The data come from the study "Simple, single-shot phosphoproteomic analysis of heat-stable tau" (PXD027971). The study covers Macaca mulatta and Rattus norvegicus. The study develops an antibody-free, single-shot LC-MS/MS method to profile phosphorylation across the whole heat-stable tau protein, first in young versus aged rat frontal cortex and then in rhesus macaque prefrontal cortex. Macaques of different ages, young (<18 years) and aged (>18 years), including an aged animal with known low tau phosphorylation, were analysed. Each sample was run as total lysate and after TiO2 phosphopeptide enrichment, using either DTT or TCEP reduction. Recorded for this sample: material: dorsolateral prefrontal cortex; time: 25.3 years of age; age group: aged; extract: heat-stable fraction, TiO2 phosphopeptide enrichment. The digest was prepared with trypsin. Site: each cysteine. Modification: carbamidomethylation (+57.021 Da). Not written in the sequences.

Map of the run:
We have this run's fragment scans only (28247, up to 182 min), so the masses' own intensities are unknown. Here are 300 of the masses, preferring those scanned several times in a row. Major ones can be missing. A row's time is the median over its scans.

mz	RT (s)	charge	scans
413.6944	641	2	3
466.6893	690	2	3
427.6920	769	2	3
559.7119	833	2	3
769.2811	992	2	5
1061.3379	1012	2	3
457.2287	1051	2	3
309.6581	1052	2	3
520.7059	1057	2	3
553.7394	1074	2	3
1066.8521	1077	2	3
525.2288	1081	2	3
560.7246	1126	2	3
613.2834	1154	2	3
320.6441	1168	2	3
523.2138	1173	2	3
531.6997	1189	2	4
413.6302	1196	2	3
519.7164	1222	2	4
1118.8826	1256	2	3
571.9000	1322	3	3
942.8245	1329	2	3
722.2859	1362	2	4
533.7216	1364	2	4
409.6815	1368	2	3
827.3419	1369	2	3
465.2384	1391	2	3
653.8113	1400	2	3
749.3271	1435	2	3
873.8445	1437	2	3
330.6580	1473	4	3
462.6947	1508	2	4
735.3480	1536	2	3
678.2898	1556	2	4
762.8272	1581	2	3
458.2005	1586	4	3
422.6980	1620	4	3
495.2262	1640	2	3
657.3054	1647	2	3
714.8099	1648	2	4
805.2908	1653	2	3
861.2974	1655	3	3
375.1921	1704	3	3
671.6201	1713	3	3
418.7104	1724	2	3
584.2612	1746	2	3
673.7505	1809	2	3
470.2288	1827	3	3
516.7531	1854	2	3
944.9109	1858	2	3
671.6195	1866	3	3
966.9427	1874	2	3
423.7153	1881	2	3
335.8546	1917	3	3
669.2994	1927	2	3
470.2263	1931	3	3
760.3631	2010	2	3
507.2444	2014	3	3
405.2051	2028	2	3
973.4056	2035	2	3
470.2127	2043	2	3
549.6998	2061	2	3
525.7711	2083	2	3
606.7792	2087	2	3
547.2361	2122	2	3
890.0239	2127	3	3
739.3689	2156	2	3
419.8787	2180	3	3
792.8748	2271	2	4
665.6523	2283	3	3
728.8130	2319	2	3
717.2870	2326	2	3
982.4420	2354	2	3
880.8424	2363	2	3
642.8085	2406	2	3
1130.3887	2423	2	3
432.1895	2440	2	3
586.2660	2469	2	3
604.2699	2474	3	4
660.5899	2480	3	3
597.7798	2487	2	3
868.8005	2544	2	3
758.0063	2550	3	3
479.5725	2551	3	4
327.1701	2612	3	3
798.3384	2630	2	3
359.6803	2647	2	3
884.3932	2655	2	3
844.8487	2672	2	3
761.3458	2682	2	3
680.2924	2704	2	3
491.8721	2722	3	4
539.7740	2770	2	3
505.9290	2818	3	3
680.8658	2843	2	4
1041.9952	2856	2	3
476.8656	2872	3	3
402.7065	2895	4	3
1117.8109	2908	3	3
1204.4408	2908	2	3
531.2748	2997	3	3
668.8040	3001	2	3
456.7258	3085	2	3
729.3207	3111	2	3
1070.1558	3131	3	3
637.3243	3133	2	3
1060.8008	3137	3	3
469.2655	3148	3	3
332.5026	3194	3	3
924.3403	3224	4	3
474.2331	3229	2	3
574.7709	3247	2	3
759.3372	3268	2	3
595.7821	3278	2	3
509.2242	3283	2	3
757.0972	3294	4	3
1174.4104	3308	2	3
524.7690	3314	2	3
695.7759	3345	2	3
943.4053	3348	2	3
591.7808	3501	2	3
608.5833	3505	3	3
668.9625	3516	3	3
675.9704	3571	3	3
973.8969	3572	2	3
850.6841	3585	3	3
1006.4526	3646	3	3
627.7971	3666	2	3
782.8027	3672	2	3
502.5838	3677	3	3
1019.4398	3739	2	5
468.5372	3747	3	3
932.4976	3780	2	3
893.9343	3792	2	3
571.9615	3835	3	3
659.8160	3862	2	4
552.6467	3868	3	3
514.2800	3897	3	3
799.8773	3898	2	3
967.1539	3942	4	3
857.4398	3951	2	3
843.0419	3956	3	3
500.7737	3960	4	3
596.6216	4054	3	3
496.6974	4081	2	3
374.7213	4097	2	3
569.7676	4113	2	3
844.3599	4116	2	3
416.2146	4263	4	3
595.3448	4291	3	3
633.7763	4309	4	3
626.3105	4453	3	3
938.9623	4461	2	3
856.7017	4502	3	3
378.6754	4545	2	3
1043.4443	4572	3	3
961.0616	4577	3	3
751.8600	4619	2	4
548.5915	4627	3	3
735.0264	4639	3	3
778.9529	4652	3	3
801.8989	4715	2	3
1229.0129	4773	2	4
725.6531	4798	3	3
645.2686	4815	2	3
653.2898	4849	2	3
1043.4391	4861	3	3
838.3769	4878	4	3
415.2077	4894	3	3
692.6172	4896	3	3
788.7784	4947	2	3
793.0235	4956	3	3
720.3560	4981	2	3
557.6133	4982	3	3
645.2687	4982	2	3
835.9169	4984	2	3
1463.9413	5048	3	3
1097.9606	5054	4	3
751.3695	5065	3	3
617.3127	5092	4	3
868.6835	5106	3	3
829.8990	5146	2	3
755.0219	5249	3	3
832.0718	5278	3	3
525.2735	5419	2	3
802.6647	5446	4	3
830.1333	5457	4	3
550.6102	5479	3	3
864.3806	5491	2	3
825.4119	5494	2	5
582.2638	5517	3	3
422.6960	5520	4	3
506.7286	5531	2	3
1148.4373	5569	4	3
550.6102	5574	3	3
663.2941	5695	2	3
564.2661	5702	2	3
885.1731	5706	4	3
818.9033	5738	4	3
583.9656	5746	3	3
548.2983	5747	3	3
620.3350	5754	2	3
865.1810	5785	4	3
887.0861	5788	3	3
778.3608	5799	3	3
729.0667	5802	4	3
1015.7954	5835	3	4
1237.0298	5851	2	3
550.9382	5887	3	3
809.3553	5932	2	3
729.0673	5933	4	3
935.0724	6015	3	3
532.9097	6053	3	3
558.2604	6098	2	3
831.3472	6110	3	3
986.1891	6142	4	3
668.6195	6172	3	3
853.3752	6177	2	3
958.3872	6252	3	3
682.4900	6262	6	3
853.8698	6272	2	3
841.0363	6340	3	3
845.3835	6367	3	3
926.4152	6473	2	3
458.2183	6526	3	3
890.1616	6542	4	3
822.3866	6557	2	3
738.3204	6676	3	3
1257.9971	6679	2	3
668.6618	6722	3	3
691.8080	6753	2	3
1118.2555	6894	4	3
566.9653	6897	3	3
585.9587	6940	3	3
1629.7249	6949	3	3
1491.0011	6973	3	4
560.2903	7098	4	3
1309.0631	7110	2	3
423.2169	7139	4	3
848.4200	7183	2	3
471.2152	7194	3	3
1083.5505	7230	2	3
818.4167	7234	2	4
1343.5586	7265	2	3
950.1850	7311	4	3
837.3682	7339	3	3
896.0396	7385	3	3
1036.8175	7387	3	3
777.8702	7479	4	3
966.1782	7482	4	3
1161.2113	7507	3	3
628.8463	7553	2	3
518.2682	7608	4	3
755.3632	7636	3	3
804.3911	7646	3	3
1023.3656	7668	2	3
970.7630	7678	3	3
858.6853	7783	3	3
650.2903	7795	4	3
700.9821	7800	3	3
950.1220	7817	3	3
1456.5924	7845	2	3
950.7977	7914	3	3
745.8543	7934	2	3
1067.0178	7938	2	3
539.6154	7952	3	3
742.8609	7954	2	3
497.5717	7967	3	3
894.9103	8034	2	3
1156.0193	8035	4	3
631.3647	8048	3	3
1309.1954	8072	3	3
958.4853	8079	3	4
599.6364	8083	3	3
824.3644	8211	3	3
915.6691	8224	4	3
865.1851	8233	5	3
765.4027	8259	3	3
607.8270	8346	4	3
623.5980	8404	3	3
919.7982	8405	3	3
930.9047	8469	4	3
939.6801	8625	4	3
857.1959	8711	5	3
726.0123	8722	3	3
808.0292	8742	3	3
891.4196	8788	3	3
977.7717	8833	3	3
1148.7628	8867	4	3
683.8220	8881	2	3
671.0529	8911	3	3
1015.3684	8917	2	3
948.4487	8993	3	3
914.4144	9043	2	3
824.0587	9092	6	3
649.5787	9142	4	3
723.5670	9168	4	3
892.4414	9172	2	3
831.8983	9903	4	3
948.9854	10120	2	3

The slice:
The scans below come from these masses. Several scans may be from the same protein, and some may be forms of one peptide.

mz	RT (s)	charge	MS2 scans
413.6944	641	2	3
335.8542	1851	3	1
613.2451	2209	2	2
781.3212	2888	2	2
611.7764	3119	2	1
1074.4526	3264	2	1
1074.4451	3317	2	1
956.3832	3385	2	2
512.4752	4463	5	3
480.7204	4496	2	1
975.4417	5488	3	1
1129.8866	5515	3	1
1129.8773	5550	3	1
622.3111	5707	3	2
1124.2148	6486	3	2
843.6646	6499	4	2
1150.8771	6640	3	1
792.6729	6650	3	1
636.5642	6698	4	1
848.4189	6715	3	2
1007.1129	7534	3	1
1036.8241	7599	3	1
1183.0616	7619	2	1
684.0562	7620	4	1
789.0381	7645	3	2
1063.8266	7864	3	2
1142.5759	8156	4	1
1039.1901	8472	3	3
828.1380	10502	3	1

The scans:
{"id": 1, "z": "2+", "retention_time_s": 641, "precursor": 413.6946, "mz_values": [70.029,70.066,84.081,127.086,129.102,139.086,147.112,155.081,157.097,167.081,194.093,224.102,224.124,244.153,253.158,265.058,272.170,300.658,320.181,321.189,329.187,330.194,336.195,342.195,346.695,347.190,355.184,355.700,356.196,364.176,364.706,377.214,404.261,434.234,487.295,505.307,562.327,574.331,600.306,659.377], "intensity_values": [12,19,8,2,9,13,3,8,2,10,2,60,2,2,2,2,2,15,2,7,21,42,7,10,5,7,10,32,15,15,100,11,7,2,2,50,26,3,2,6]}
Peptide call: S[Phospho]PGTTRK (prob. 99%)
Source protein: Synaptojanin-1 (SYNJ1, A0A5F7ZPS5)
Matched peaks: parent-H3PO4 2+ at 364.706 | b3-H3PO4 at 224.102 | y4 at 505.307 | y6 2+ at 330.194 | y5 at 562.327 | immonium P at 70.066 | b2-H3PO4 at 167.081 | y1-H2O at 129.102 | int(PG) at 155.081 | immonium K-NH3 at 84.081 | y3 at 404.261 | y6-H2O 2+ at 321.189 | y6 at 659.377 | y1 at 147.112 | int(PG-CO) at 127.086 | y4-H2O 2+ at 244.153 | y4-H2O at 487.295 | b2 at 265.058 | y4 2+ at 253.158

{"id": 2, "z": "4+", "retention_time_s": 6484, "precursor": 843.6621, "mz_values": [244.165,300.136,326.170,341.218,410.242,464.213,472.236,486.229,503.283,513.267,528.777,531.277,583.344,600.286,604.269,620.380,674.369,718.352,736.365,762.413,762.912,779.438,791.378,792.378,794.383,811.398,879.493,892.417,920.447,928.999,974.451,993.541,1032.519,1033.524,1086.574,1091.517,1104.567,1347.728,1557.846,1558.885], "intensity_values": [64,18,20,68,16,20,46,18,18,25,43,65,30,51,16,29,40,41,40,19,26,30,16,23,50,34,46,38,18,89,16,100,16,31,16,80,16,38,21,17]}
Peptide call: TPGPPSAQSS[Phospho]PIDAQPAMPLPQKDPAQPLEPK as its M+1 isotope (prob. 65%); else T[Phospho]PGPPSAQSSPIDAQPAMPLPQKDPAQPLEPK as its M+1 isotope (prob. 5%); else TPGPPSAQS[Phospho]SPIDAQPAMPLPQKDPAQPLEPK as its M+1 isotope (prob. 5%); else TPGPPSAQSS[Phospho]PIDAQ[Deamidated]PAMPLPQKDPAQPLEPK (prob. 5%)
Source protein: Synaptojanin-1 (SYNJ1, A0A5F7ZPS5)
Matched peaks (top candidate): y17 2+ at 928.999 | y2 at 244.165 | y8 at 879.493 | b8-H2O at 718.352 | y12 2+ at 674.369 | b8 at 736.365 | b10-H3PO4 at 892.417 | y12 at 1347.728 | y5 at 583.344 | y14 2+ at 779.438 | int(PID) at 326.170 | int(PAM) at 300.136 | int(AQPL) at 410.242

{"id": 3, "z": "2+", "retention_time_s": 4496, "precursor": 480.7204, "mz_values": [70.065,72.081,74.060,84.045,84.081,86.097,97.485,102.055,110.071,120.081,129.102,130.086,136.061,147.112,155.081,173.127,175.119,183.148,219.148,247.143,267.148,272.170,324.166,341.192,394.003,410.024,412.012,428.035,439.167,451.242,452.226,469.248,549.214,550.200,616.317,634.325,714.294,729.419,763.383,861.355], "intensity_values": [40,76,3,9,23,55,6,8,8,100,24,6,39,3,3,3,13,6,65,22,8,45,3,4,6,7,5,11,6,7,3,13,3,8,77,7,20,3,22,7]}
Peptide call: VFFQS[Phospho]PR (prob. 99%)
Source protein: Protein phosphatase 1 regulatory subunit 14 (PPP1R14C, F7H817)
Matched peaks: immonium F at 120.081 | y5-H3PO4 at 616.317 | immonium V at 72.081 | a2 at 219.148 | y2 at 272.170 | immonium P at 70.065 | b2 at 247.143 | y6-H3PO4 at 763.383 | y5 at 714.294 | y4-H3PO4 at 469.248 | y1 at 175.119 | immonium Q-NH3 at 84.045 | y4-NH3 at 550.200 | y6 at 861.355 | y3 at 439.167 | y3-H3PO4 at 341.192 | y4-H2O at 549.214

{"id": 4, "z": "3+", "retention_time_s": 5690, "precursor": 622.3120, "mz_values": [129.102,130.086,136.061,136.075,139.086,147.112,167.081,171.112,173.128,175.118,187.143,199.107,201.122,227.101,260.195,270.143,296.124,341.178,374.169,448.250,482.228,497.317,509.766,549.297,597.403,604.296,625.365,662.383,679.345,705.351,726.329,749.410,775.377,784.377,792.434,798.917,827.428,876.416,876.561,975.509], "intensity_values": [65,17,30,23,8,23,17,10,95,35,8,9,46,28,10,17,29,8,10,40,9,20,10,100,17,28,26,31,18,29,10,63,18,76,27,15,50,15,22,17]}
Peptide call: LGGLRPES[Phospho]PESLTSVSR (prob. 99%)
Source protein: Coiled-coil domain-containing protein 86 (CCDC86, G7ND32)
Matched peaks: y5 at 549.297 | y7 at 749.410 | y16-H3PO4 2+ at 827.428 | y4 at 448.250 | y1 at 175.118 | y6 at 662.383 | b8-H3PO4 at 792.434 | b5 at 497.317 | y9 at 975.509 | y15-H3PO4 2+ at 798.917 | y16 2+ at 876.416 | b10-H3PO4 2+ at 509.766 | b2 at 171.112

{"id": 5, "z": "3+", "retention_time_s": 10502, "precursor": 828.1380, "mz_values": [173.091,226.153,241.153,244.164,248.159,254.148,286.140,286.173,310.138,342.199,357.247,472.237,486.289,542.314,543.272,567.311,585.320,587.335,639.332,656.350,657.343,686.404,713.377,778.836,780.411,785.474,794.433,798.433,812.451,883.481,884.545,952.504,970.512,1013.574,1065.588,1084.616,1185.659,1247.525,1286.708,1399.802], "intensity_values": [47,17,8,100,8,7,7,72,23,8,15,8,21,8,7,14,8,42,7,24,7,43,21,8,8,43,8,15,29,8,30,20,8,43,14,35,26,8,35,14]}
Peptide call: TALLDAAGVASLLTTAEVVVTEIPK (prob. 99%)
Source protein: 60 kDa heat shock protein, mitochondrial (HSPD1, H9FTU5)
Matched peaks: y2 at 244.164 | b3 at 286.173 | b2 at 173.091 | y6 at 686.404 | y9 at 1013.574 | y7 at 785.474 | y5 at 587.335 | y10 at 1084.616 | y12 at 1286.708 | y8 at 884.545 | b9 at 812.451 | y11 at 1185.659 | b7 at 656.350 | y4 at 486.289 | b8 at 713.377 | b11-H2O at 952.504 | y2-H2O at 226.153 | y3 at 357.247 | y13 at 1399.802 | b12-H2O at 1065.588 | b6-H2O at 567.311 | b9-H2O at 794.433 | int(LLD) at 342.199 | b11 at 970.512 | b10 at 883.481 | b6 at 585.320

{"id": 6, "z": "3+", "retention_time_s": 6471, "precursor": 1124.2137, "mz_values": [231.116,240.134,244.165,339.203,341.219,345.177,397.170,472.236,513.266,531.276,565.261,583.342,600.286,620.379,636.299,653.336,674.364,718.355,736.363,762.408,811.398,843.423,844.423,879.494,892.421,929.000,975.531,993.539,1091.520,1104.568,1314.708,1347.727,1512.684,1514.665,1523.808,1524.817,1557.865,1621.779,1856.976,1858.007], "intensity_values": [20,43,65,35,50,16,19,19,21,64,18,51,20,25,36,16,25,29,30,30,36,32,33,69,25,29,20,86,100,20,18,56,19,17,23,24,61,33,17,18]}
Peptide call: TPGPPSAQSS[Phospho]PIDAQPAMPLPQKDPAQPLEPK (prob. 65%); else TPGPPSAQS[Phospho]SPIDAQPAMPLPQKDPAQPLEPK (prob. 15%); else T[Phospho]PGPPSAQSSPIDAQPAMPLPQKDPAQPLEPK (prob. 5%)
Positional isomers that this scan does not fully resolve.
Source protein: Synaptojanin-1 (SYNJ1, A0A5F7ZPS5)
Matched peaks (top candidate): y8 at 879.494 | y2 at 244.165 | y14 at 1557.865 | y12 at 1347.727 | y5 at 583.342 | int(LPQ) at 339.203 | b8 at 736.363 | b8-H2O at 718.355 | y17 2+ at 929.000 | y12 2+ at 674.364 | b10-H3PO4 at 892.421 | b15 at 1514.665

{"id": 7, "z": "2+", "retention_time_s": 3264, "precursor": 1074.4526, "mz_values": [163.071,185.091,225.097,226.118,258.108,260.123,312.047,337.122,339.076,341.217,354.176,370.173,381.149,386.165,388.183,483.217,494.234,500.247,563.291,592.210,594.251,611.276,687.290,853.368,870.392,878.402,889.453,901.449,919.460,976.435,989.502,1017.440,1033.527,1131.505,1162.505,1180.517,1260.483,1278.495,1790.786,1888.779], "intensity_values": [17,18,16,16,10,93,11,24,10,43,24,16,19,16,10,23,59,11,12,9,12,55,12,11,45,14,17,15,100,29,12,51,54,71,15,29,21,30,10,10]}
Peptide call: SSHS[Phospho]LPSEASSQPQQEQPSG (prob. 45%); else S[Phospho]SHSLPSEASSQPQQEQPSG (prob. 30%); else SS[Phospho]HSLPSEASSQPQQEQPSG (prob. 15%)
Positional isomers that this scan does not fully resolve.
Source protein: Synaptojanin-1 (SYNJ1, A0A5F7ZPS5)
Matched peaks (top candidate): y3 at 260.123 | b5-H3PO4 at 494.234 | int(PQQEQ) at 611.276 | y8 at 870.392 | b12 at 1278.495 | b12-H3PO4 at 1180.517 | int(QPQ) at 354.176 | b10-H3PO4 2+ at 483.217 | b12-H2O at 1260.483 | b4-H3PO4 at 381.149 | y2 at 163.071 | int(QQE) at 386.165 | y4-H2O at 370.173 | b9-H3PO4 at 878.402 | y8-NH3 at 853.368 | b17 at 1888.779 | y4 at 388.183 | b17-H3PO4 at 1790.786 | b5 at 592.210

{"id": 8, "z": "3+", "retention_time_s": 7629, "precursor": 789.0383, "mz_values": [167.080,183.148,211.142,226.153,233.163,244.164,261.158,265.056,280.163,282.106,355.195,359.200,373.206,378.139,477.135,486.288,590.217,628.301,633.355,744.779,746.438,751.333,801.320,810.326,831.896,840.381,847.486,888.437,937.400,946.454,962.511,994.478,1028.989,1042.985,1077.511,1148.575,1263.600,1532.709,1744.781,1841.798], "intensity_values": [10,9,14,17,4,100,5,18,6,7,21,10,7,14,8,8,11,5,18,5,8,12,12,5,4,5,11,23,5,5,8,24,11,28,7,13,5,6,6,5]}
Peptide call: LPS[Phospho]PDIRQDDGEDTLFLEPK (prob. 99%)
Source protein: Uncharacterized protein C1orf198 isoform 1 (C1orf198, H9F4N1)
Matched peaks: y2 at 244.164 | y17 2+ at 994.478 | y15 2+ at 888.437 | y3-H2O at 355.195 | int(PS[Phospho]) at 265.056 | y5 at 633.355 | y2-H2O at 226.153 | b2 at 211.142 | b3 at 378.139 | y10 at 1148.575 | y19 3+ at 751.333 | b14-H2O 2+ at 801.320 | b5 at 590.217 | y18-H3PO4 2+ at 1028.989 | y7 at 847.486 | a2 at 183.148 | y8 at 962.511 | y6 at 746.438 | int(PS[Phospho]PD) at 477.135 | y4 at 486.288 | y19-H3PO4 2+ at 1077.511 | y3 at 373.206 | b3-H3PO4 at 280.163 | b14 2+ at 810.326 | int(LF) at 261.158 | y11 at 1263.600 | y14 2+ at 831.896 | int(LF-CO) at 233.163

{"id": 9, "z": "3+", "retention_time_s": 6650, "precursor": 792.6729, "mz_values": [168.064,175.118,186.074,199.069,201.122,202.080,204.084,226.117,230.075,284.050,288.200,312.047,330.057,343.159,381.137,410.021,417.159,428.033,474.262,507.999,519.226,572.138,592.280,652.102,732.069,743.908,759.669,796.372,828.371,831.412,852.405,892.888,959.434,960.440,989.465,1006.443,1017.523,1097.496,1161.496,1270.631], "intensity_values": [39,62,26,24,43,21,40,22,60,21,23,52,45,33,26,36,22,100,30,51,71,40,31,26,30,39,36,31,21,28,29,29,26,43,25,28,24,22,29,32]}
Peptide call: NDLQS[Phospho]PTEHISDYGFGGVM[Oxidation]GR (prob. 80%); else NDLQSPT[Phospho]EHISDYGFGGVM[Oxidation]GR (prob. 10%)
Positional isomers that this scan does not fully resolve.
Source protein: SLIT-ROBO Rho GTPase activating protein 3 (SRGAP3, F7HDV0)
Matched peaks (top candidate): y1 at 175.118 | b2 at 230.075 | b3 at 343.159 | y6 at 592.280 | y8 at 796.372 | y11 at 1161.496 | y9 at 959.434 | y11-CH4SO at 1097.496 | a2 at 202.080

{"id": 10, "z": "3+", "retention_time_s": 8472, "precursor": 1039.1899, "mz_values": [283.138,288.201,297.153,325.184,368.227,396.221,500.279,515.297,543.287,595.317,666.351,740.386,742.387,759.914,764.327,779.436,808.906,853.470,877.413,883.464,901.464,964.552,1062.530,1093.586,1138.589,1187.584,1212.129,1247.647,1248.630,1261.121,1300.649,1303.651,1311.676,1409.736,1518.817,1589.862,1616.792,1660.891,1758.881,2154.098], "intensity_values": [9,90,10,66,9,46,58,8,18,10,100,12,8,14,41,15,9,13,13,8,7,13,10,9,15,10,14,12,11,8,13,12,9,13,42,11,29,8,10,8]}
Peptide call: AQPVQAFGSTLQEAAPSQLEGKLPS[Phospho]PDIR (prob. 99%)
Source protein: Uncharacterized protein C1orf198 isoform 1 (C1orf198, H9F4N1)
Matched peaks: y6-H3PO4 at 666.351 | y2 at 288.201 | int(QPV) at 325.184 | y4 at 500.279 | b4 at 396.221 | y14-H3PO4 at 1518.817 | y6 at 764.327 | y14 at 1616.792 | int(PVQAF) at 543.287 | y22-H3PO4 2+ at 1138.589 | y7-H3PO4 at 779.436 | y23-H3PO4 2+ at 1212.129 | y14-H3PO4 2+ at 759.914 | y9-H3PO4 at 964.552 | y27-H3PO4 2+ at 1409.736 | y7 at 877.413 | y24-H3PO4 2+ at 1247.647 | y15-H3PO4 at 1589.862 | y16 at 1758.881 | b6 at 595.317 | y9 at 1062.530 | b3 at 297.153 | y22 2+ at 1187.584 | y25-H3PO4 2+ at 1311.676 | y14 2+ at 808.906 | y10-H3PO4 at 1093.586 | a4 at 368.227 | y23 2+ at 1261.121 | y16-H3PO4 at 1660.891 | b7 at 742.387

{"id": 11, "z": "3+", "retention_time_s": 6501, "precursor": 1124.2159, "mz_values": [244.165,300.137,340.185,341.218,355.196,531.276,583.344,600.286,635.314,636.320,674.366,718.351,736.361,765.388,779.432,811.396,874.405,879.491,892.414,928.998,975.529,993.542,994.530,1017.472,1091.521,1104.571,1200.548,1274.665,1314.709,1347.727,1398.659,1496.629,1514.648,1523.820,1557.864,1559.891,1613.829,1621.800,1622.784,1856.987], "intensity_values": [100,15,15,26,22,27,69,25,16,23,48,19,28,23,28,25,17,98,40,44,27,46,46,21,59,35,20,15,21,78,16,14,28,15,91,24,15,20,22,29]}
Peptide call: TPGPPSAQSS[Phospho]PIDAQPAMPLPQKDPAQPLEPK (prob. 65%); else TPGPPSAQS[Phospho]SPIDAQPAMPLPQKDPAQPLEPK (prob. 15%); else T[Phospho]PGPPSAQSSPIDAQPAMPLPQKDPAQPLEPK (prob. 5%)
Positional isomers that this scan does not fully resolve.
Source protein: Synaptojanin-1 (SYNJ1, A0A5F7ZPS5)
Matched peaks (top candidate): y2 at 244.165 | y8 at 879.491 | y14 at 1557.864 | y12 at 1347.727 | y5 at 583.344 | y12 2+ at 674.366 | y17 2+ at 928.998 | b10-H3PO4 at 892.414 | y17 at 1856.987 | b15 at 1514.648 | b8 at 736.361 | y14 2+ at 779.432 | y3-H2O at 355.196 | b8-H2O at 718.351 | int(PLE) at 340.185 | int(PAM) at 300.137 | b15-H2O at 1496.629

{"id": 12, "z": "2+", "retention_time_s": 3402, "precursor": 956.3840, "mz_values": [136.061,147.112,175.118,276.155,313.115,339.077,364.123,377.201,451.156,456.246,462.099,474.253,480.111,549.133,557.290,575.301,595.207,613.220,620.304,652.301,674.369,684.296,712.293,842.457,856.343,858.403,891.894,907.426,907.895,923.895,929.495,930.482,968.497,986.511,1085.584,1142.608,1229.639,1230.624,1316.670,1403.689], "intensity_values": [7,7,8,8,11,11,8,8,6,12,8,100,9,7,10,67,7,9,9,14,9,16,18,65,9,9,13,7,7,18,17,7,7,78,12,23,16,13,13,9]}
Peptide call: SS[Phospho]S[Phospho]SSSSGVGSPAVTPTEK (prob. 25%); else SS[Phospho]SS[Phospho]SSSGVGSPAVTPTEK (prob. 15%); else S[Phospho]S[Phospho]SSSSSGVGSPAVTPTEK (prob. 15%); else S[Phospho]SS[Phospho]SSSSGVGSPAVTPTEK (prob. 15%)
Positional isomers that this scan does not fully resolve.
Source protein: SLIT-ROBO Rho GTPase activating protein 3 (SRGAP3, F7HDV0), if the peptide is right
Matched peaks (top candidate): y4 at 474.253 | y10 at 986.511 | y5 at 575.301 | y8 at 842.457 | y12 at 1142.608 | y9 at 929.495 | y13 at 1229.639 | y14 at 1316.670 | y4-H2O at 456.246 | y11 at 1085.584 | y5-H2O at 557.290 | y15 at 1403.689 | y6 at 674.369 | y3 at 377.201 | y2 at 276.155 | y10-H2O at 968.497 | y1 at 147.112

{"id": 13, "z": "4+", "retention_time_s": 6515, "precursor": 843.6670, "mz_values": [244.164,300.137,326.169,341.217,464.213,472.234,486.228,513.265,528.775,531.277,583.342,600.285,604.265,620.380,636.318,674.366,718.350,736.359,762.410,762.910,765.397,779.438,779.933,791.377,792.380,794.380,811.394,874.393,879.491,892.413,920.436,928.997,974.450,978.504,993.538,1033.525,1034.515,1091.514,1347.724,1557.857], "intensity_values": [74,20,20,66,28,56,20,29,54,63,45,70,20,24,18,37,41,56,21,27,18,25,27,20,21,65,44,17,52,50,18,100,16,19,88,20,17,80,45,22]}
Peptide call: TPGPPSAQSS[Phospho]PIDAQPAMPLPQKDPAQPLEPK as its M+1 isotope (prob. 70%); else TPGPPSAQS[Phospho]SPIDAQPAMPLPQKDPAQPLEPK as its M+1 isotope (prob. 5%); else T[Phospho]PGPPSAQSSPIDAQPAMPLPQKDPAQPLEPK as its M+1 isotope (prob. 5%)
Positional isomers that this scan does not fully resolve.
Source protein: Synaptojanin-1 (SYNJ1, A0A5F7ZPS5)
Matched peaks (top candidate): y17 2+ at 928.997 | y2 at 244.164 | b8 at 736.359 | y8 at 879.491 | b10-H3PO4 at 892.413 | y12 at 1347.724 | y5 at 583.342 | b8-H2O at 718.350 | y12 2+ at 674.366 | y14 2+ iso1 at 779.933 | y14 2+ at 779.438 | y14 at 1557.857 | int(PID) at 326.169 | int(PAM) at 300.137

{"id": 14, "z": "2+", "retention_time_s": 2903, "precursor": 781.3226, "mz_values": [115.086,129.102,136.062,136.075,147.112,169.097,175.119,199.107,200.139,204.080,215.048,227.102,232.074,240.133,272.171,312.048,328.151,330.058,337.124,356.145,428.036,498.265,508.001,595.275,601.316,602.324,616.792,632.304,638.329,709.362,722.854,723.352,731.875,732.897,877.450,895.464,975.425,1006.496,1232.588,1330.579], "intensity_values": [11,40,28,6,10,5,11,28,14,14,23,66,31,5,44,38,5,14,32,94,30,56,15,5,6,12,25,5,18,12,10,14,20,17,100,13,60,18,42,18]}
Peptide call: ACPEEPAAAS[Phospho]PEPR (prob. 99%)
Source protein: Kelch repeat and BTB domain-containing protein 11 (KBTBD11, H9FGV8)
Matched peaks: y9-H3PO4 at 877.450 | int(PEE) at 356.145 | int(PE) at 227.102 | y9 at 975.425 | y4 at 498.265 | y2 at 272.171 | y12-H3PO4 at 1232.588 | b2 at 232.074 | int(PE-CO) at 199.107 | y12-H3PO4 2+ at 616.792 | y6-H3PO4 at 638.329 | y10-H3PO4 at 1006.496 | a2 at 204.080 | y7-H3PO4 at 709.362 | y1 at 175.119 | int(PEEPAA) at 595.275 | int(PA) at 169.097 | int(PAA) at 240.133

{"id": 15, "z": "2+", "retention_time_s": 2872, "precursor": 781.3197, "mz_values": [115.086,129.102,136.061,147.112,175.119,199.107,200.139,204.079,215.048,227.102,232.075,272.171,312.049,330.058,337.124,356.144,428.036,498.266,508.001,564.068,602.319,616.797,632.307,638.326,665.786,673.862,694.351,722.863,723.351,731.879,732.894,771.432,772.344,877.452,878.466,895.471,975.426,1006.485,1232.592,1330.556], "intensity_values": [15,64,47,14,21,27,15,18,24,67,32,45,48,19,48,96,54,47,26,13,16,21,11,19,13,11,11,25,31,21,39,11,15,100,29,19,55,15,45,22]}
The same precursor as scan 14. Recurring here: scan 14's b2, y1, y2, y4 and y9.
Peptide call: ACPEEPAAAS[Phospho]PEPR (prob. 99%)
Source protein: Kelch repeat and BTB domain-containing protein 11 (KBTBD11, H9FGV8)
Matched peaks: y9-H3PO4 at 877.452 | int(PEE) at 356.144 | y9 at 975.426 | y4 at 498.266 | y2 at 272.171 | y12-H3PO4 at 1232.592 | b2 at 232.075 | y12 at 1330.556 | y12-H3PO4 2+ at 616.797 | y1 at 175.119 | y6-H3PO4 at 638.326 | a2 at 204.079 | y10-H3PO4 at 1006.485 | y12 2+ at 665.786

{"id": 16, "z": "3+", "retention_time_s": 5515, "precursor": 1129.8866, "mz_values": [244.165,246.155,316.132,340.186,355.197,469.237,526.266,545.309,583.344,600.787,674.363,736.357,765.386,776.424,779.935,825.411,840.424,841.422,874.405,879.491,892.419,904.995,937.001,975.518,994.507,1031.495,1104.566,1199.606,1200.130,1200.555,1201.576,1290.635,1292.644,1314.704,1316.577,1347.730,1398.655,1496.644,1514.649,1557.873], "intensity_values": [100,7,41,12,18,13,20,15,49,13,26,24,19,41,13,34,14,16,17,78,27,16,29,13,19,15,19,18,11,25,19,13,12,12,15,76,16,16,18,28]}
Peptide call: TPGPPSAQSS[Phospho]PIDAQPAM[Oxidation]PLPQKDPAQPLEPK as its M+1 isotope (prob. 55%); else TPGPPSAQS[Phospho]SPIDAQPAM[Oxidation]PLPQKDPAQPLEPK as its M+1 isotope (prob. 15%); else TPGPPSAQSS[Phospho]PIDAQP[Oxidation]AMPLPQKDPAQPLEPK as its M+1 isotope (prob. 5%); else T[Phospho]PGPPSAQSSPIDAQPAM[Oxidation]PLPQKDPAQPLEPK as its M+1 isotope (prob. 5%)
Positional isomers that this scan does not fully resolve.
Source protein: Synaptojanin-1 (SYNJ1, A0A5F7ZPS5)
Matched peaks (top candidate): y2 at 244.165 | y8 at 879.491 | y12 at 1347.730 | y5 at 583.344 | int(PAM[Oxidation]) at 316.132 | y17 2+ at 937.001 | y14 at 1557.873 | b10-H3PO4 at 892.419 | y12 2+ at 674.363 | b8 at 736.357 | int(PAM[Oxidation]PL) at 526.266 | y9 at 994.507 | b15 at 1514.649 | y3-H2O at 355.197 | b15-H2O at 1496.644 | y17-CH4SO 2+ at 904.995 | int(PQKD) at 469.237 | int(PLE) at 340.186

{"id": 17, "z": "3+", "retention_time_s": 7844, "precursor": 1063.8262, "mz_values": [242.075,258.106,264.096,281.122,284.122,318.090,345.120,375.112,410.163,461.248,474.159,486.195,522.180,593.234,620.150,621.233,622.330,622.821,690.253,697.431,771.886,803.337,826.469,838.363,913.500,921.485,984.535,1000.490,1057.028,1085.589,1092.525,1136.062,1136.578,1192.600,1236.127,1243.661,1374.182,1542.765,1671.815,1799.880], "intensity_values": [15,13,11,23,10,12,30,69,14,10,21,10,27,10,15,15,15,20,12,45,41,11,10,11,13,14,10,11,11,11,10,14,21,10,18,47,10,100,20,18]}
Peptide call: SQM[Oxidation]EFSISALSIQEPS[Phospho]N[Deamidated]GTTASEPRPLSK (prob. 35%); else S[Phospho]QM[Oxidation]EFSISALSIQEPSNGTTASEPRPLSK as its M+1 isotope (prob. 15%)
Source protein: Uncharacterized protein C1orf198 isoform 1 (C1orf198, H9F4N1), if the peptide is right
Matched peaks (top candidate): y12 at 1243.661 | y6 at 697.431 | b3-H2O at 345.120 | b4-H2O at 474.159 | b5-H2O at 621.233 | y12 2+ at 622.330 | y8 at 913.500 | y10 at 1085.589 | y7 at 826.469 | y9 at 984.535

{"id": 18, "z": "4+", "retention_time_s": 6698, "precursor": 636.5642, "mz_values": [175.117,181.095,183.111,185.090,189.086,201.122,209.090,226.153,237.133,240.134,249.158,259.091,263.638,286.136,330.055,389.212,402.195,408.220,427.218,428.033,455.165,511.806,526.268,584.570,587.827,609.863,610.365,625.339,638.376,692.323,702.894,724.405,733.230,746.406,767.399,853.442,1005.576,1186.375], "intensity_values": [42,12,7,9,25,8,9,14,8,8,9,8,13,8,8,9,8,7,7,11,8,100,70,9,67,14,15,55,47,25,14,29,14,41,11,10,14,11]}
Peptide call: TSPCQS[Phospho]PTISEGPVPSLPIRPSR (prob. 85%); else TSPCQSPT[Phospho]ISEGPVPSLPIRPSR (prob. 5%)
Positional isomers that this scan does not fully resolve.
Source protein: Synaptojanin-1 (SYNJ1, A0A5F7ZPS5)
Matched peaks (top candidate): y9 2+ at 511.806 | y12 2+ at 638.376 | y1 at 175.117 | y14 2+ at 746.406 | b2 at 189.086 | y5-H2O at 610.365 | y11 2+ at 609.863 | y9-NH3 at 1005.576 | y13 2+ at 702.894 | b3 at 286.136

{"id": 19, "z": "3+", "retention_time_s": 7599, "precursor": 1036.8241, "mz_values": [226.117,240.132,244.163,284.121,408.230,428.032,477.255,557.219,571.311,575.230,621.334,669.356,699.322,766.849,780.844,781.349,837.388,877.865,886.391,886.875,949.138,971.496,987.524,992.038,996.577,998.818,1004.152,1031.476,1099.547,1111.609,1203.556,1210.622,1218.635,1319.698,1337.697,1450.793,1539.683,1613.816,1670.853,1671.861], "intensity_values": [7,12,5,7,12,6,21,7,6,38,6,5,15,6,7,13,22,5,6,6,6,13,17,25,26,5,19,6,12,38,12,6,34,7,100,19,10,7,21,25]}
Peptide call: unidentified

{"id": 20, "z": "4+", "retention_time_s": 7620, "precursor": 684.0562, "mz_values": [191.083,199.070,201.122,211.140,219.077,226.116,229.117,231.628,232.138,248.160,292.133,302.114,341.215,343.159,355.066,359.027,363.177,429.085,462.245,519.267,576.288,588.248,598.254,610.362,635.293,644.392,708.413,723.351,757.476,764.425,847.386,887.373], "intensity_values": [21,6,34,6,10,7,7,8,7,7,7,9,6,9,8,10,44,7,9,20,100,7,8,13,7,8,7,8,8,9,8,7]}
Peptide call: ASSKNDLQS[Phospho]PTEHISDYGFGGVMGR (prob. 50%); else ASS[Phospho]KNDLQSPTEHISDYGFGGVMGR (prob. 10%); else AS[Phospho]SKNDLQSPTEHISDYGFGGVMGR (prob. 10%); else ASSKNDLQSPTEHIS[Phospho]DYGFGGVMGR (prob. 10%)
Positional isomers that this scan does not fully resolve.
Source protein: SLIT-ROBO Rho GTPase activating protein 3 (SRGAP3, F7HDV0)
Matched peaks (top candidate): y6 at 576.288 | y3 at 363.177 | int(IS) at 201.122 | y5 at 519.267 | y4 at 462.245 | int(NDL) at 343.159 | y4 2+ at 231.628 | y7 at 723.351 | y2 at 232.138 | int(DL) at 229.117

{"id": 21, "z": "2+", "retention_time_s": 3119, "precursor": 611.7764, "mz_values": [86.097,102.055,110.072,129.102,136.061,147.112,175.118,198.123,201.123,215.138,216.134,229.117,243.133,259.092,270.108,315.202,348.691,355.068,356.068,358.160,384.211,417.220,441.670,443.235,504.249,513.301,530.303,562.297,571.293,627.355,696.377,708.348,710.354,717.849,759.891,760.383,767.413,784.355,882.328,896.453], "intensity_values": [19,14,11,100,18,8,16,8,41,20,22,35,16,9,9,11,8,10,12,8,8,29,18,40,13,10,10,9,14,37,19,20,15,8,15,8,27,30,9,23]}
Peptide call: VEEAS[Phospho]PLGNAR (prob. 99%)
Source protein: peptidylprolyl isomerase (EGK_11758, G7MIY1)
Matched peaks: a2 at 201.123 | y6 at 627.355 | b2 at 229.117 | y4 at 417.220 | y8-H3PO4 at 767.413 | y9-H3PO4 at 896.453 | b7-H3PO4 at 708.348 | immonium L/I at 86.097 | y7-H3PO4 at 696.377 | y1 at 175.118 | immonium E at 102.055 | y5 at 530.303 | b3 at 358.160 | y8-H3PO4 2+ at 384.211 | y7-H3PO4 2+ at 348.691

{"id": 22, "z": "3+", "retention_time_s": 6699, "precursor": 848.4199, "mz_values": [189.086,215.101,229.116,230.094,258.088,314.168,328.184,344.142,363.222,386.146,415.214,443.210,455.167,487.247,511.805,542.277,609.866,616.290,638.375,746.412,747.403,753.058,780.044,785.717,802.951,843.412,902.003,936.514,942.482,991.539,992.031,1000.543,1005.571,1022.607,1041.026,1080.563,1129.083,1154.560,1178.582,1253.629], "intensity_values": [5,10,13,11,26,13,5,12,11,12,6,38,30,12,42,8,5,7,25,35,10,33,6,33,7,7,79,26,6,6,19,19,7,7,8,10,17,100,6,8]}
Same neutral mass as scan 18, at another charge and at about the same time. Shared peaks include that scan's b2, y9 2+, y11 2+, y12 2+ and y14 2+.
Peptide call: TSPCQS[Phospho]PTISEGPVPSLPIRPSR (prob. 99%)
Source protein: Synaptojanin-1 (SYNJ1, A0A5F7ZPS5)
Matched peaks: y17 2+ at 902.003 | y9 2+ at 511.805 | y14 2+ at 746.412 | y21 3+ at 785.717 | int(PC) at 258.088 | y18-H3PO4 2+ at 936.514 | y12 2+ at 638.375 | y19-H3PO4 2+ at 1000.543 | y21-H3PO4 2+ at 1129.083 | int(PCQ) at 386.146 | int(PC-CO) at 230.094 | y6 2+ at 363.222 | y20-H3PO4 2+ at 1080.563 | y19-NH3 2+ at 1041.026 | y9-NH3 at 1005.571 | y9 at 1022.607 | y15 2+ at 802.951 | b2 at 189.086 | y11 2+ at 609.866

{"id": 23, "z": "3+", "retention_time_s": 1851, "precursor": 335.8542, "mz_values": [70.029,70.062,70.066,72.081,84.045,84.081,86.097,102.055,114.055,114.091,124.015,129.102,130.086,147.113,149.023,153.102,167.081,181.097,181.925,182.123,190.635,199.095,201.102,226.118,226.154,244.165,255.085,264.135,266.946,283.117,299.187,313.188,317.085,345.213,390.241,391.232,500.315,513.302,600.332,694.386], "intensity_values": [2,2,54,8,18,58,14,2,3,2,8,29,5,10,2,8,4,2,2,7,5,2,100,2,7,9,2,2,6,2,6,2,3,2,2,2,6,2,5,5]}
Peptide call: KLS[Phospho]PPQKK (prob. 99%)
Source protein: Protein phosphatase 1 regulatory subunit 14 (PPP1R14C, F7H817)
Matched peaks: immonium K-NH3 at 84.081 | immonium P at 70.066 | y1-H2O at 129.102 | immonium Q-NH3 at 84.045 | immonium L/I at 86.097 | y1 at 147.113 | y4 at 500.315 | y5 2+ at 299.187 | y1-NH3 at 130.086 | y7-H3PO4 2+ at 390.241

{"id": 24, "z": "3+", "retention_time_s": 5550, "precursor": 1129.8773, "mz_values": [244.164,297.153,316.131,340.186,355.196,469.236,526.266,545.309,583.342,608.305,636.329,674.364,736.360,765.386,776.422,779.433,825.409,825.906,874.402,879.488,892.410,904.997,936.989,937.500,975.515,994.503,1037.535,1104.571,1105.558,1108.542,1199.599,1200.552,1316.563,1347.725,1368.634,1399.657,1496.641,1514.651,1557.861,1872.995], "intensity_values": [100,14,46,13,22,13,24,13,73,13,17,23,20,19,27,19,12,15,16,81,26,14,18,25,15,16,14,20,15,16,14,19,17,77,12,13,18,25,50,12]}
Peptide call: TPGPPSAQSS[Phospho]PIDAQPAM[Oxidation]PLPQKDPAQPLEPK as its M+1 isotope (prob. 60%); else TPGPPSAQS[Phospho]SPIDAQPAM[Oxidation]PLPQKDPAQPLEPK as its M+1 isotope (prob. 15%); else TPGPPSAQS[Phospho]SPIDAQ[Deamidated]PAM[Oxidation]PLPQKDPAQPLEPK (prob. 5%)
Source protein: Synaptojanin-1 (SYNJ1, A0A5F7ZPS5)
Matched peaks (top candidate): y2 at 244.164 | y8 at 879.488 | y12 at 1347.725 | y5 at 583.342 | y14 at 1557.861 | int(PAM[Oxidation]) at 316.131 | b10-H3PO4 at 892.410 | b15 at 1514.651 | int(PAM[Oxidation]PL) at 526.266 | y12 2+ at 674.364 | y3-H2O at 355.196 | b8 at 736.360 | y14 2+ at 779.433 | b15-H2O at 1496.641 | y17 2+ at 936.989 | int(PAQPLE) at 636.329 | y9 at 994.503 | y17-CH4SO 2+ at 904.997 | int(AQP) at 297.153 | int(PLE) at 340.186 | int(PQKD) at 469.236 | b7 at 608.305 | y17 at 1872.995

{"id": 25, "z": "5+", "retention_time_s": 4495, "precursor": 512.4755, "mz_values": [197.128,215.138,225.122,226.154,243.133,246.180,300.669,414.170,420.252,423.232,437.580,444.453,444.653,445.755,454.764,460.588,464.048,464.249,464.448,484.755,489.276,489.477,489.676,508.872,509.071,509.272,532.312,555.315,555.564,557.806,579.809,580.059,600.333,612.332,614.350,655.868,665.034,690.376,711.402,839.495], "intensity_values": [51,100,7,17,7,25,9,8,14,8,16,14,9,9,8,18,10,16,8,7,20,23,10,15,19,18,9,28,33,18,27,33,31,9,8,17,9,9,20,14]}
Peptide call: unidentified

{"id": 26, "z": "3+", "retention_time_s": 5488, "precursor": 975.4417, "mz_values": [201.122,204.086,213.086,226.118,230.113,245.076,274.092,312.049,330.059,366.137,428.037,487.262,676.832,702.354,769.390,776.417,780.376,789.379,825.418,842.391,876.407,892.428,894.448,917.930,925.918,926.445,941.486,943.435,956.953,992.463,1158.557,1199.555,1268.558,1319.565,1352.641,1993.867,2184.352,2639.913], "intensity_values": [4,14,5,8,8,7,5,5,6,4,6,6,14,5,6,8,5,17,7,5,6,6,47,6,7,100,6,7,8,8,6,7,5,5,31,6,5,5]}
Peptide call: TQSGSS[Phospho]LSLASAATTEPESIHSGGTPSQR (prob. 25%); else TQS[Phospho]GSSLSLASAATTEPESIHSGGTPSQR (prob. 25%); else TQSGS[Phospho]SLSLASAATTEPESIHSGGTPSQR (prob. 20%); else TQSGSSLS[Phospho]LASAATTEPESIHSGGTPSQR (prob. 20%)
Positional isomers that this scan does not fully resolve.
Source protein: Calmodulin regulated spectrin associated protein 1 (CAMSAP1, A0A5F8AU62)
Matched peaks (top candidate): y9 at 926.445 | y13 at 1352.641 | y8 at 789.379 | y13 2+ at 676.832 | y20 2+ at 992.463 | b2 at 230.113 | y19 2+ at 956.953 | y4 at 487.262 | b2-NH3 at 213.086 | y16 2+ at 842.391 | y7 at 702.354 | int(LS) at 201.122

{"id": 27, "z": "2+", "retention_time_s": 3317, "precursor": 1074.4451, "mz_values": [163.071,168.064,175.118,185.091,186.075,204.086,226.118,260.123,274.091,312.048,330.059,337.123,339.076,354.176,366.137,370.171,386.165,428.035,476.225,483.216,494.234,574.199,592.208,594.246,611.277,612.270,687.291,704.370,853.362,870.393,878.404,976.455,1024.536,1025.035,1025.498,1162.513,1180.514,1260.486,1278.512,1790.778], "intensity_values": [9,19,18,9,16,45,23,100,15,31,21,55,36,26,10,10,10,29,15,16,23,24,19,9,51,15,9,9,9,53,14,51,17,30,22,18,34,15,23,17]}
Peptide call: SS[Phospho]HSLPSEASSQPQQEQPSG (prob. 45%); else S[Phospho]SHSLPSEASSQPQQEQPSG (prob. 30%); else SSHS[Phospho]LPSEASSQPQQEQPSG (prob. 10%)
Positional isomers that this scan does not fully resolve.
Source protein: Synaptojanin-1 (SYNJ1, A0A5F7ZPS5)
Matched peaks (top candidate): y3 at 260.123 | y8 at 870.393 | int(PQQEQ) at 611.277 | b12-H3PO4 at 1180.514 | int(QPQ) at 354.176 | b5-H2O at 574.199 | b5-H3PO4 at 494.234 | b5 at 592.208 | b17-H3PO4 at 1790.778 | b10-H3PO4 2+ at 483.216 | b12-H2O at 1260.486 | b9-H3PO4 at 878.404 | int(QQE) at 386.165 | y4-H2O at 370.171 | y2 at 163.071 | y8-NH3 at 853.362

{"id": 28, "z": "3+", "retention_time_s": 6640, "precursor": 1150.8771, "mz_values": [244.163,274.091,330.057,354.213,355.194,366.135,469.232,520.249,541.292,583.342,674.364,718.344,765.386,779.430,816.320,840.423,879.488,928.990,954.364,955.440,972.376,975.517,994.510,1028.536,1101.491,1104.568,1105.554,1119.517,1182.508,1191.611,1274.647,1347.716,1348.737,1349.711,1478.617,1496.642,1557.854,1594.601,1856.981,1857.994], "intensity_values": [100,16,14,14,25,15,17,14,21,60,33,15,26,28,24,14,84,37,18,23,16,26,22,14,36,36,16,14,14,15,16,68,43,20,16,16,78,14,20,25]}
Peptide call: T[Phospho]PGPPSAQSS[Phospho]PIDAQPAMPLPQKDPAQPLEPK (prob. 60%); else TPGPPS[Phospho]AQSS[Phospho]PIDAQPAMPLPQKDPAQPLEPK (prob. 15%); else T[Phospho]PGPPSAQS[Phospho]SPIDAQPAMPLPQKDPAQPLEPK (prob. 10%)
Positional isomers that this scan does not fully resolve.
Source protein: Synaptojanin-1 (SYNJ1, A0A5F7ZPS5)
Matched peaks (top candidate): y2 at 244.163 | y8 at 879.488 | y14 at 1557.854 | y12 at 1347.716 | y5 at 583.342 | y17 2+ at 928.990 | y12 2+ at 674.364 | y14 2+ at 779.430 | y17 iso1 at 1857.994 | y3-H2O at 355.194 | b8 at 816.320 | y9 at 994.510 | y17 at 1856.981 | b10-H3PO4 at 972.376 | b15-H3PO4 at 1496.642 | b8-H3PO4 at 718.344 | b15 at 1594.601 | y19 2+ at 1028.536 | b12-H3PO4 at 1182.508 | int(PQK) at 354.213

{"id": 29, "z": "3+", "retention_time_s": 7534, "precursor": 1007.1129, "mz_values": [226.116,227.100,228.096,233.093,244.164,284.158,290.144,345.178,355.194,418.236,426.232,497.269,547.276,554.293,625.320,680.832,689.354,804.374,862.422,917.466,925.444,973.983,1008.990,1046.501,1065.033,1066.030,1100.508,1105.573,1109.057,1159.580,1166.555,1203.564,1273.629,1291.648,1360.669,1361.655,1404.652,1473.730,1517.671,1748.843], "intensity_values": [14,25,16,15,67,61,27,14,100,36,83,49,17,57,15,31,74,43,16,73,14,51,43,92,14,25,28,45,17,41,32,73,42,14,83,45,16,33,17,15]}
Peptide call: MTNNEDS[Phospho]LSPTSSTLSNLELDAAEKDR as its M+1 isotope (prob. 90%)
Source protein: Myocardin-related transcription factor B (EGK_12521, G7NPP3)
Matched peaks: y9 at 1046.501 | y12 at 1360.669 | y6 at 689.354 | y8 at 917.466 | y18 2+ at 973.983 | y7 at 804.374 | y19-NH3 2+ at 1008.990 | y11 at 1273.629 | y10 at 1159.580 | y3 at 418.236 | y13 at 1473.730 | y12 2+ at 680.832 | y2 at 290.144 | y4 at 547.276 | y16 at 1748.843 | b2 at 233.093 | y6 2+ at 345.178 | y20-H2O 2+ at 1065.033 | y17 2+ at 925.444

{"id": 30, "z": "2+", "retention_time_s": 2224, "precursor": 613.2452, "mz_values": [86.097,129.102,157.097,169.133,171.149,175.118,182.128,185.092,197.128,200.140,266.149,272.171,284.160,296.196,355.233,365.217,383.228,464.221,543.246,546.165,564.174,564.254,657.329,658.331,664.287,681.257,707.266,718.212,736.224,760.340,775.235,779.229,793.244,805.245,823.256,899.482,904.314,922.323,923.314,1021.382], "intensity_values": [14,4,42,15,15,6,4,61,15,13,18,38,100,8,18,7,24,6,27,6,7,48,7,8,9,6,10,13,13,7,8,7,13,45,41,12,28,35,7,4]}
Peptide call: unknown

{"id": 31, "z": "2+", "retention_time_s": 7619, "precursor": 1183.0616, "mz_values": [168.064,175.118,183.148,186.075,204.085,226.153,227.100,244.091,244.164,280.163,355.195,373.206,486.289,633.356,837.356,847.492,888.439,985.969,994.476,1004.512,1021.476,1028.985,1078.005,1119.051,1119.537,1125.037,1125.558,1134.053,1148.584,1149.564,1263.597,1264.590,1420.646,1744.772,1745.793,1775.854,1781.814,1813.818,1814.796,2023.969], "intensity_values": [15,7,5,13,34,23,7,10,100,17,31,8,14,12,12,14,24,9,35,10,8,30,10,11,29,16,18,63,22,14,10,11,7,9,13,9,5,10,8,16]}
Same neutral mass as scan 8, at another charge and at about the same time. Recurring here: that scan's y3, y4, y5, y7, y10, y11, y15 2+ and y17 2+.
Peptide call: LPS[Phospho]PDIRQDDGEDTLFLEPK (prob. 90%)
Source protein: Uncharacterized protein C1orf198 isoform 1 (C1orf198, H9F4N1)
Matched peaks: y2 at 244.164 | parent-H3PO4 2+ at 1134.053 | y17 2+ at 994.476 | y3-H2O at 355.195 | y18-H3PO4 2+ at 1028.985 | b10-H3PO4 at 1119.537 | y15 2+ at 888.439 | y2-H2O at 226.153 | y10 at 1148.584 | b3-H3PO4 at 280.163 | b18-H3PO4 at 2023.969 | y7 at 847.492 | y4 at 486.289 | y5 at 633.356 | y11 iso1 at 1264.590 | int(QD) at 244.091 | y11 at 1263.597 | b9-H3PO4 at 1004.512 | y15 at 1775.854 | y17-NH3 2+ at 985.969 | y3 at 373.206 | int(EP) at 227.100 | b16-H3PO4 at 1781.814 | a2 at 183.148

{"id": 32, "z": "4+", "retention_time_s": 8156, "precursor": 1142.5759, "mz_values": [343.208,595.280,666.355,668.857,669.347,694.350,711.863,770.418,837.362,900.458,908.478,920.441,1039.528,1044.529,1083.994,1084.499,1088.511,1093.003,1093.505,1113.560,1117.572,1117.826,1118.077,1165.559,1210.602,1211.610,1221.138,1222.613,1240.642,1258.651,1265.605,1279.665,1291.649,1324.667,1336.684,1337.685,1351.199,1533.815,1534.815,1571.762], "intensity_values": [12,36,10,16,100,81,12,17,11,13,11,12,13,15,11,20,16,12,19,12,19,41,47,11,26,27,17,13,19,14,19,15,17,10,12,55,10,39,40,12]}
Peptide call: unidentified

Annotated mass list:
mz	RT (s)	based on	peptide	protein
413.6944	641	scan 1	S[Phospho]PGTTRK	SYNJ1
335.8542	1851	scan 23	KLS[Phospho]PPQKK	PPP1R14C
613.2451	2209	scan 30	unlabelled	-
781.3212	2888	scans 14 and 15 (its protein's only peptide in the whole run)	ACPEEPAAAS[Phospho]PEPR	KBTBD11 (rests on one peptide)
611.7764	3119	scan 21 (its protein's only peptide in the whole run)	VEEAS[Phospho]PLGNAR	peptidylprolyl isomerase (G7MIY1) (rests on one peptide)
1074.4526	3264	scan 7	SSHS[Phospho]LPSEASSQPQQEQPSG (site uncertain)	SYNJ1
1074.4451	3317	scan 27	SS[Phospho]HSLPSEASSQPQQEQPSG (site uncertain)	SYNJ1
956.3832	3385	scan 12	SS[Phospho]S[Phospho]SSSSGVGSPAVTPTEK (only a guess)	SRGAP3, if the peptide is right
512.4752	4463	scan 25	unlabelled	-
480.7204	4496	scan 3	VFFQS[Phospho]PR	PPP1R14C
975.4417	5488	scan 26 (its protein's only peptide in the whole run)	TQSGSS[Phospho]LSLASAATTEPESIHSGGTPSQR (site uncertain)	CAMSAP1 (rests on one peptide)
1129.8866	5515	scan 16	TPGPPSAQSS[Phospho]PIDAQPAM[Oxidation]PLPQKDPAQPLEPK as its M+1 isotope (site uncertain)	SYNJ1
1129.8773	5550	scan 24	TPGPPSAQSS[Phospho]PIDAQPAM[Oxidation]PLPQKDPAQPLEPK as its M+1 isotope (modification uncertain)	SYNJ1
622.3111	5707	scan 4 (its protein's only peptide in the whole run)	LGGLRPES[Phospho]PESLTSVSR	CCDC86 (rests on one peptide)
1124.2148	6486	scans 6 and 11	TPGPPSAQSS[Phospho]PIDAQPAMPLPQKDPAQPLEPK (site uncertain)	SYNJ1
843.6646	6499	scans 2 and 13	TPGPPSAQSS[Phospho]PIDAQPAMPLPQKDPAQPLEPK as its M+1 isotope (site uncertain)	SYNJ1
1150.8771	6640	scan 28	T[Phospho]PGPPSAQSS[Phospho]PIDAQPAMPLPQKDPAQPLEPK (site uncertain)	SYNJ1
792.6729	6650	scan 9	NDLQS[Phospho]PTEHISDYGFGGVM[Oxidation]GR (site uncertain)	SRGAP3
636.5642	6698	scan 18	TSPCQS[Phospho]PTISEGPVPSLPIRPSR (site uncertain)	SYNJ1
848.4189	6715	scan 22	TSPCQS[Phospho]PTISEGPVPSLPIRPSR	SYNJ1
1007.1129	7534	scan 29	MTNNEDS[Phospho]LSPTSSTLSNLELDAAEKDR as its M+1 isotope	Myocardin-related transcription factor B (G7NPP3)
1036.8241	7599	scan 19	unlabelled	-
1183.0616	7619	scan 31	LPS[Phospho]PDIRQDDGEDTLFLEPK	C1orf198
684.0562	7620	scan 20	ASSKNDLQS[Phospho]PTEHISDYGFGGVMGR (site uncertain)	SRGAP3
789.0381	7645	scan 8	LPS[Phospho]PDIRQDDGEDTLFLEPK	C1orf198
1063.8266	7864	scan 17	SQM[Oxidation]EFSISALSIQEPS[Phospho]N[Deamidated]GTTASEPRPLSK (only a guess)	C1orf198, if the peptide is right
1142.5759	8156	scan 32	unlabelled	-
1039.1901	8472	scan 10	AQPVQAFGSTLQEAAPSQLEGKLPS[Phospho]PDIR	C1orf198
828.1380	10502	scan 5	TALLDAAGVASLLTTAEVVVTEIPK	HSPD1

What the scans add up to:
- Scans 1, 2, 6, 7, 11, 13, 16, 18, 22, 24, 27 and 28: 4 peptides of Synaptojanin-1 (SYNJ1, A0A5F7ZPS5). These scans cover residues 1048-1070, 1075-1106, 1163-1169 and 1292-1311 of its 1311 residues.
- Scans 3 and 23: 2 peptides of Protein phosphatase 1 regulatory subunit 14 (PPP1R14C, F7H817). These scans cover residues 21-27 and 156-163 of its 165 residues.
- Scans 8, 10 and 31: 2 peptides of Uncharacterized protein C1orf198 isoform 1 (C1orf198, H9F4N1). These scans cover residues 254-295 of its 316 residues. Scan 17 may belong here too.
- Scans 9 and 20: 2 peptides of SLIT-ROBO Rho GTPase activating protein 3 (SRGAP3, F7HDV0). These scans cover residues 834-858 of its 1104 residues. Scan 12 may belong here too.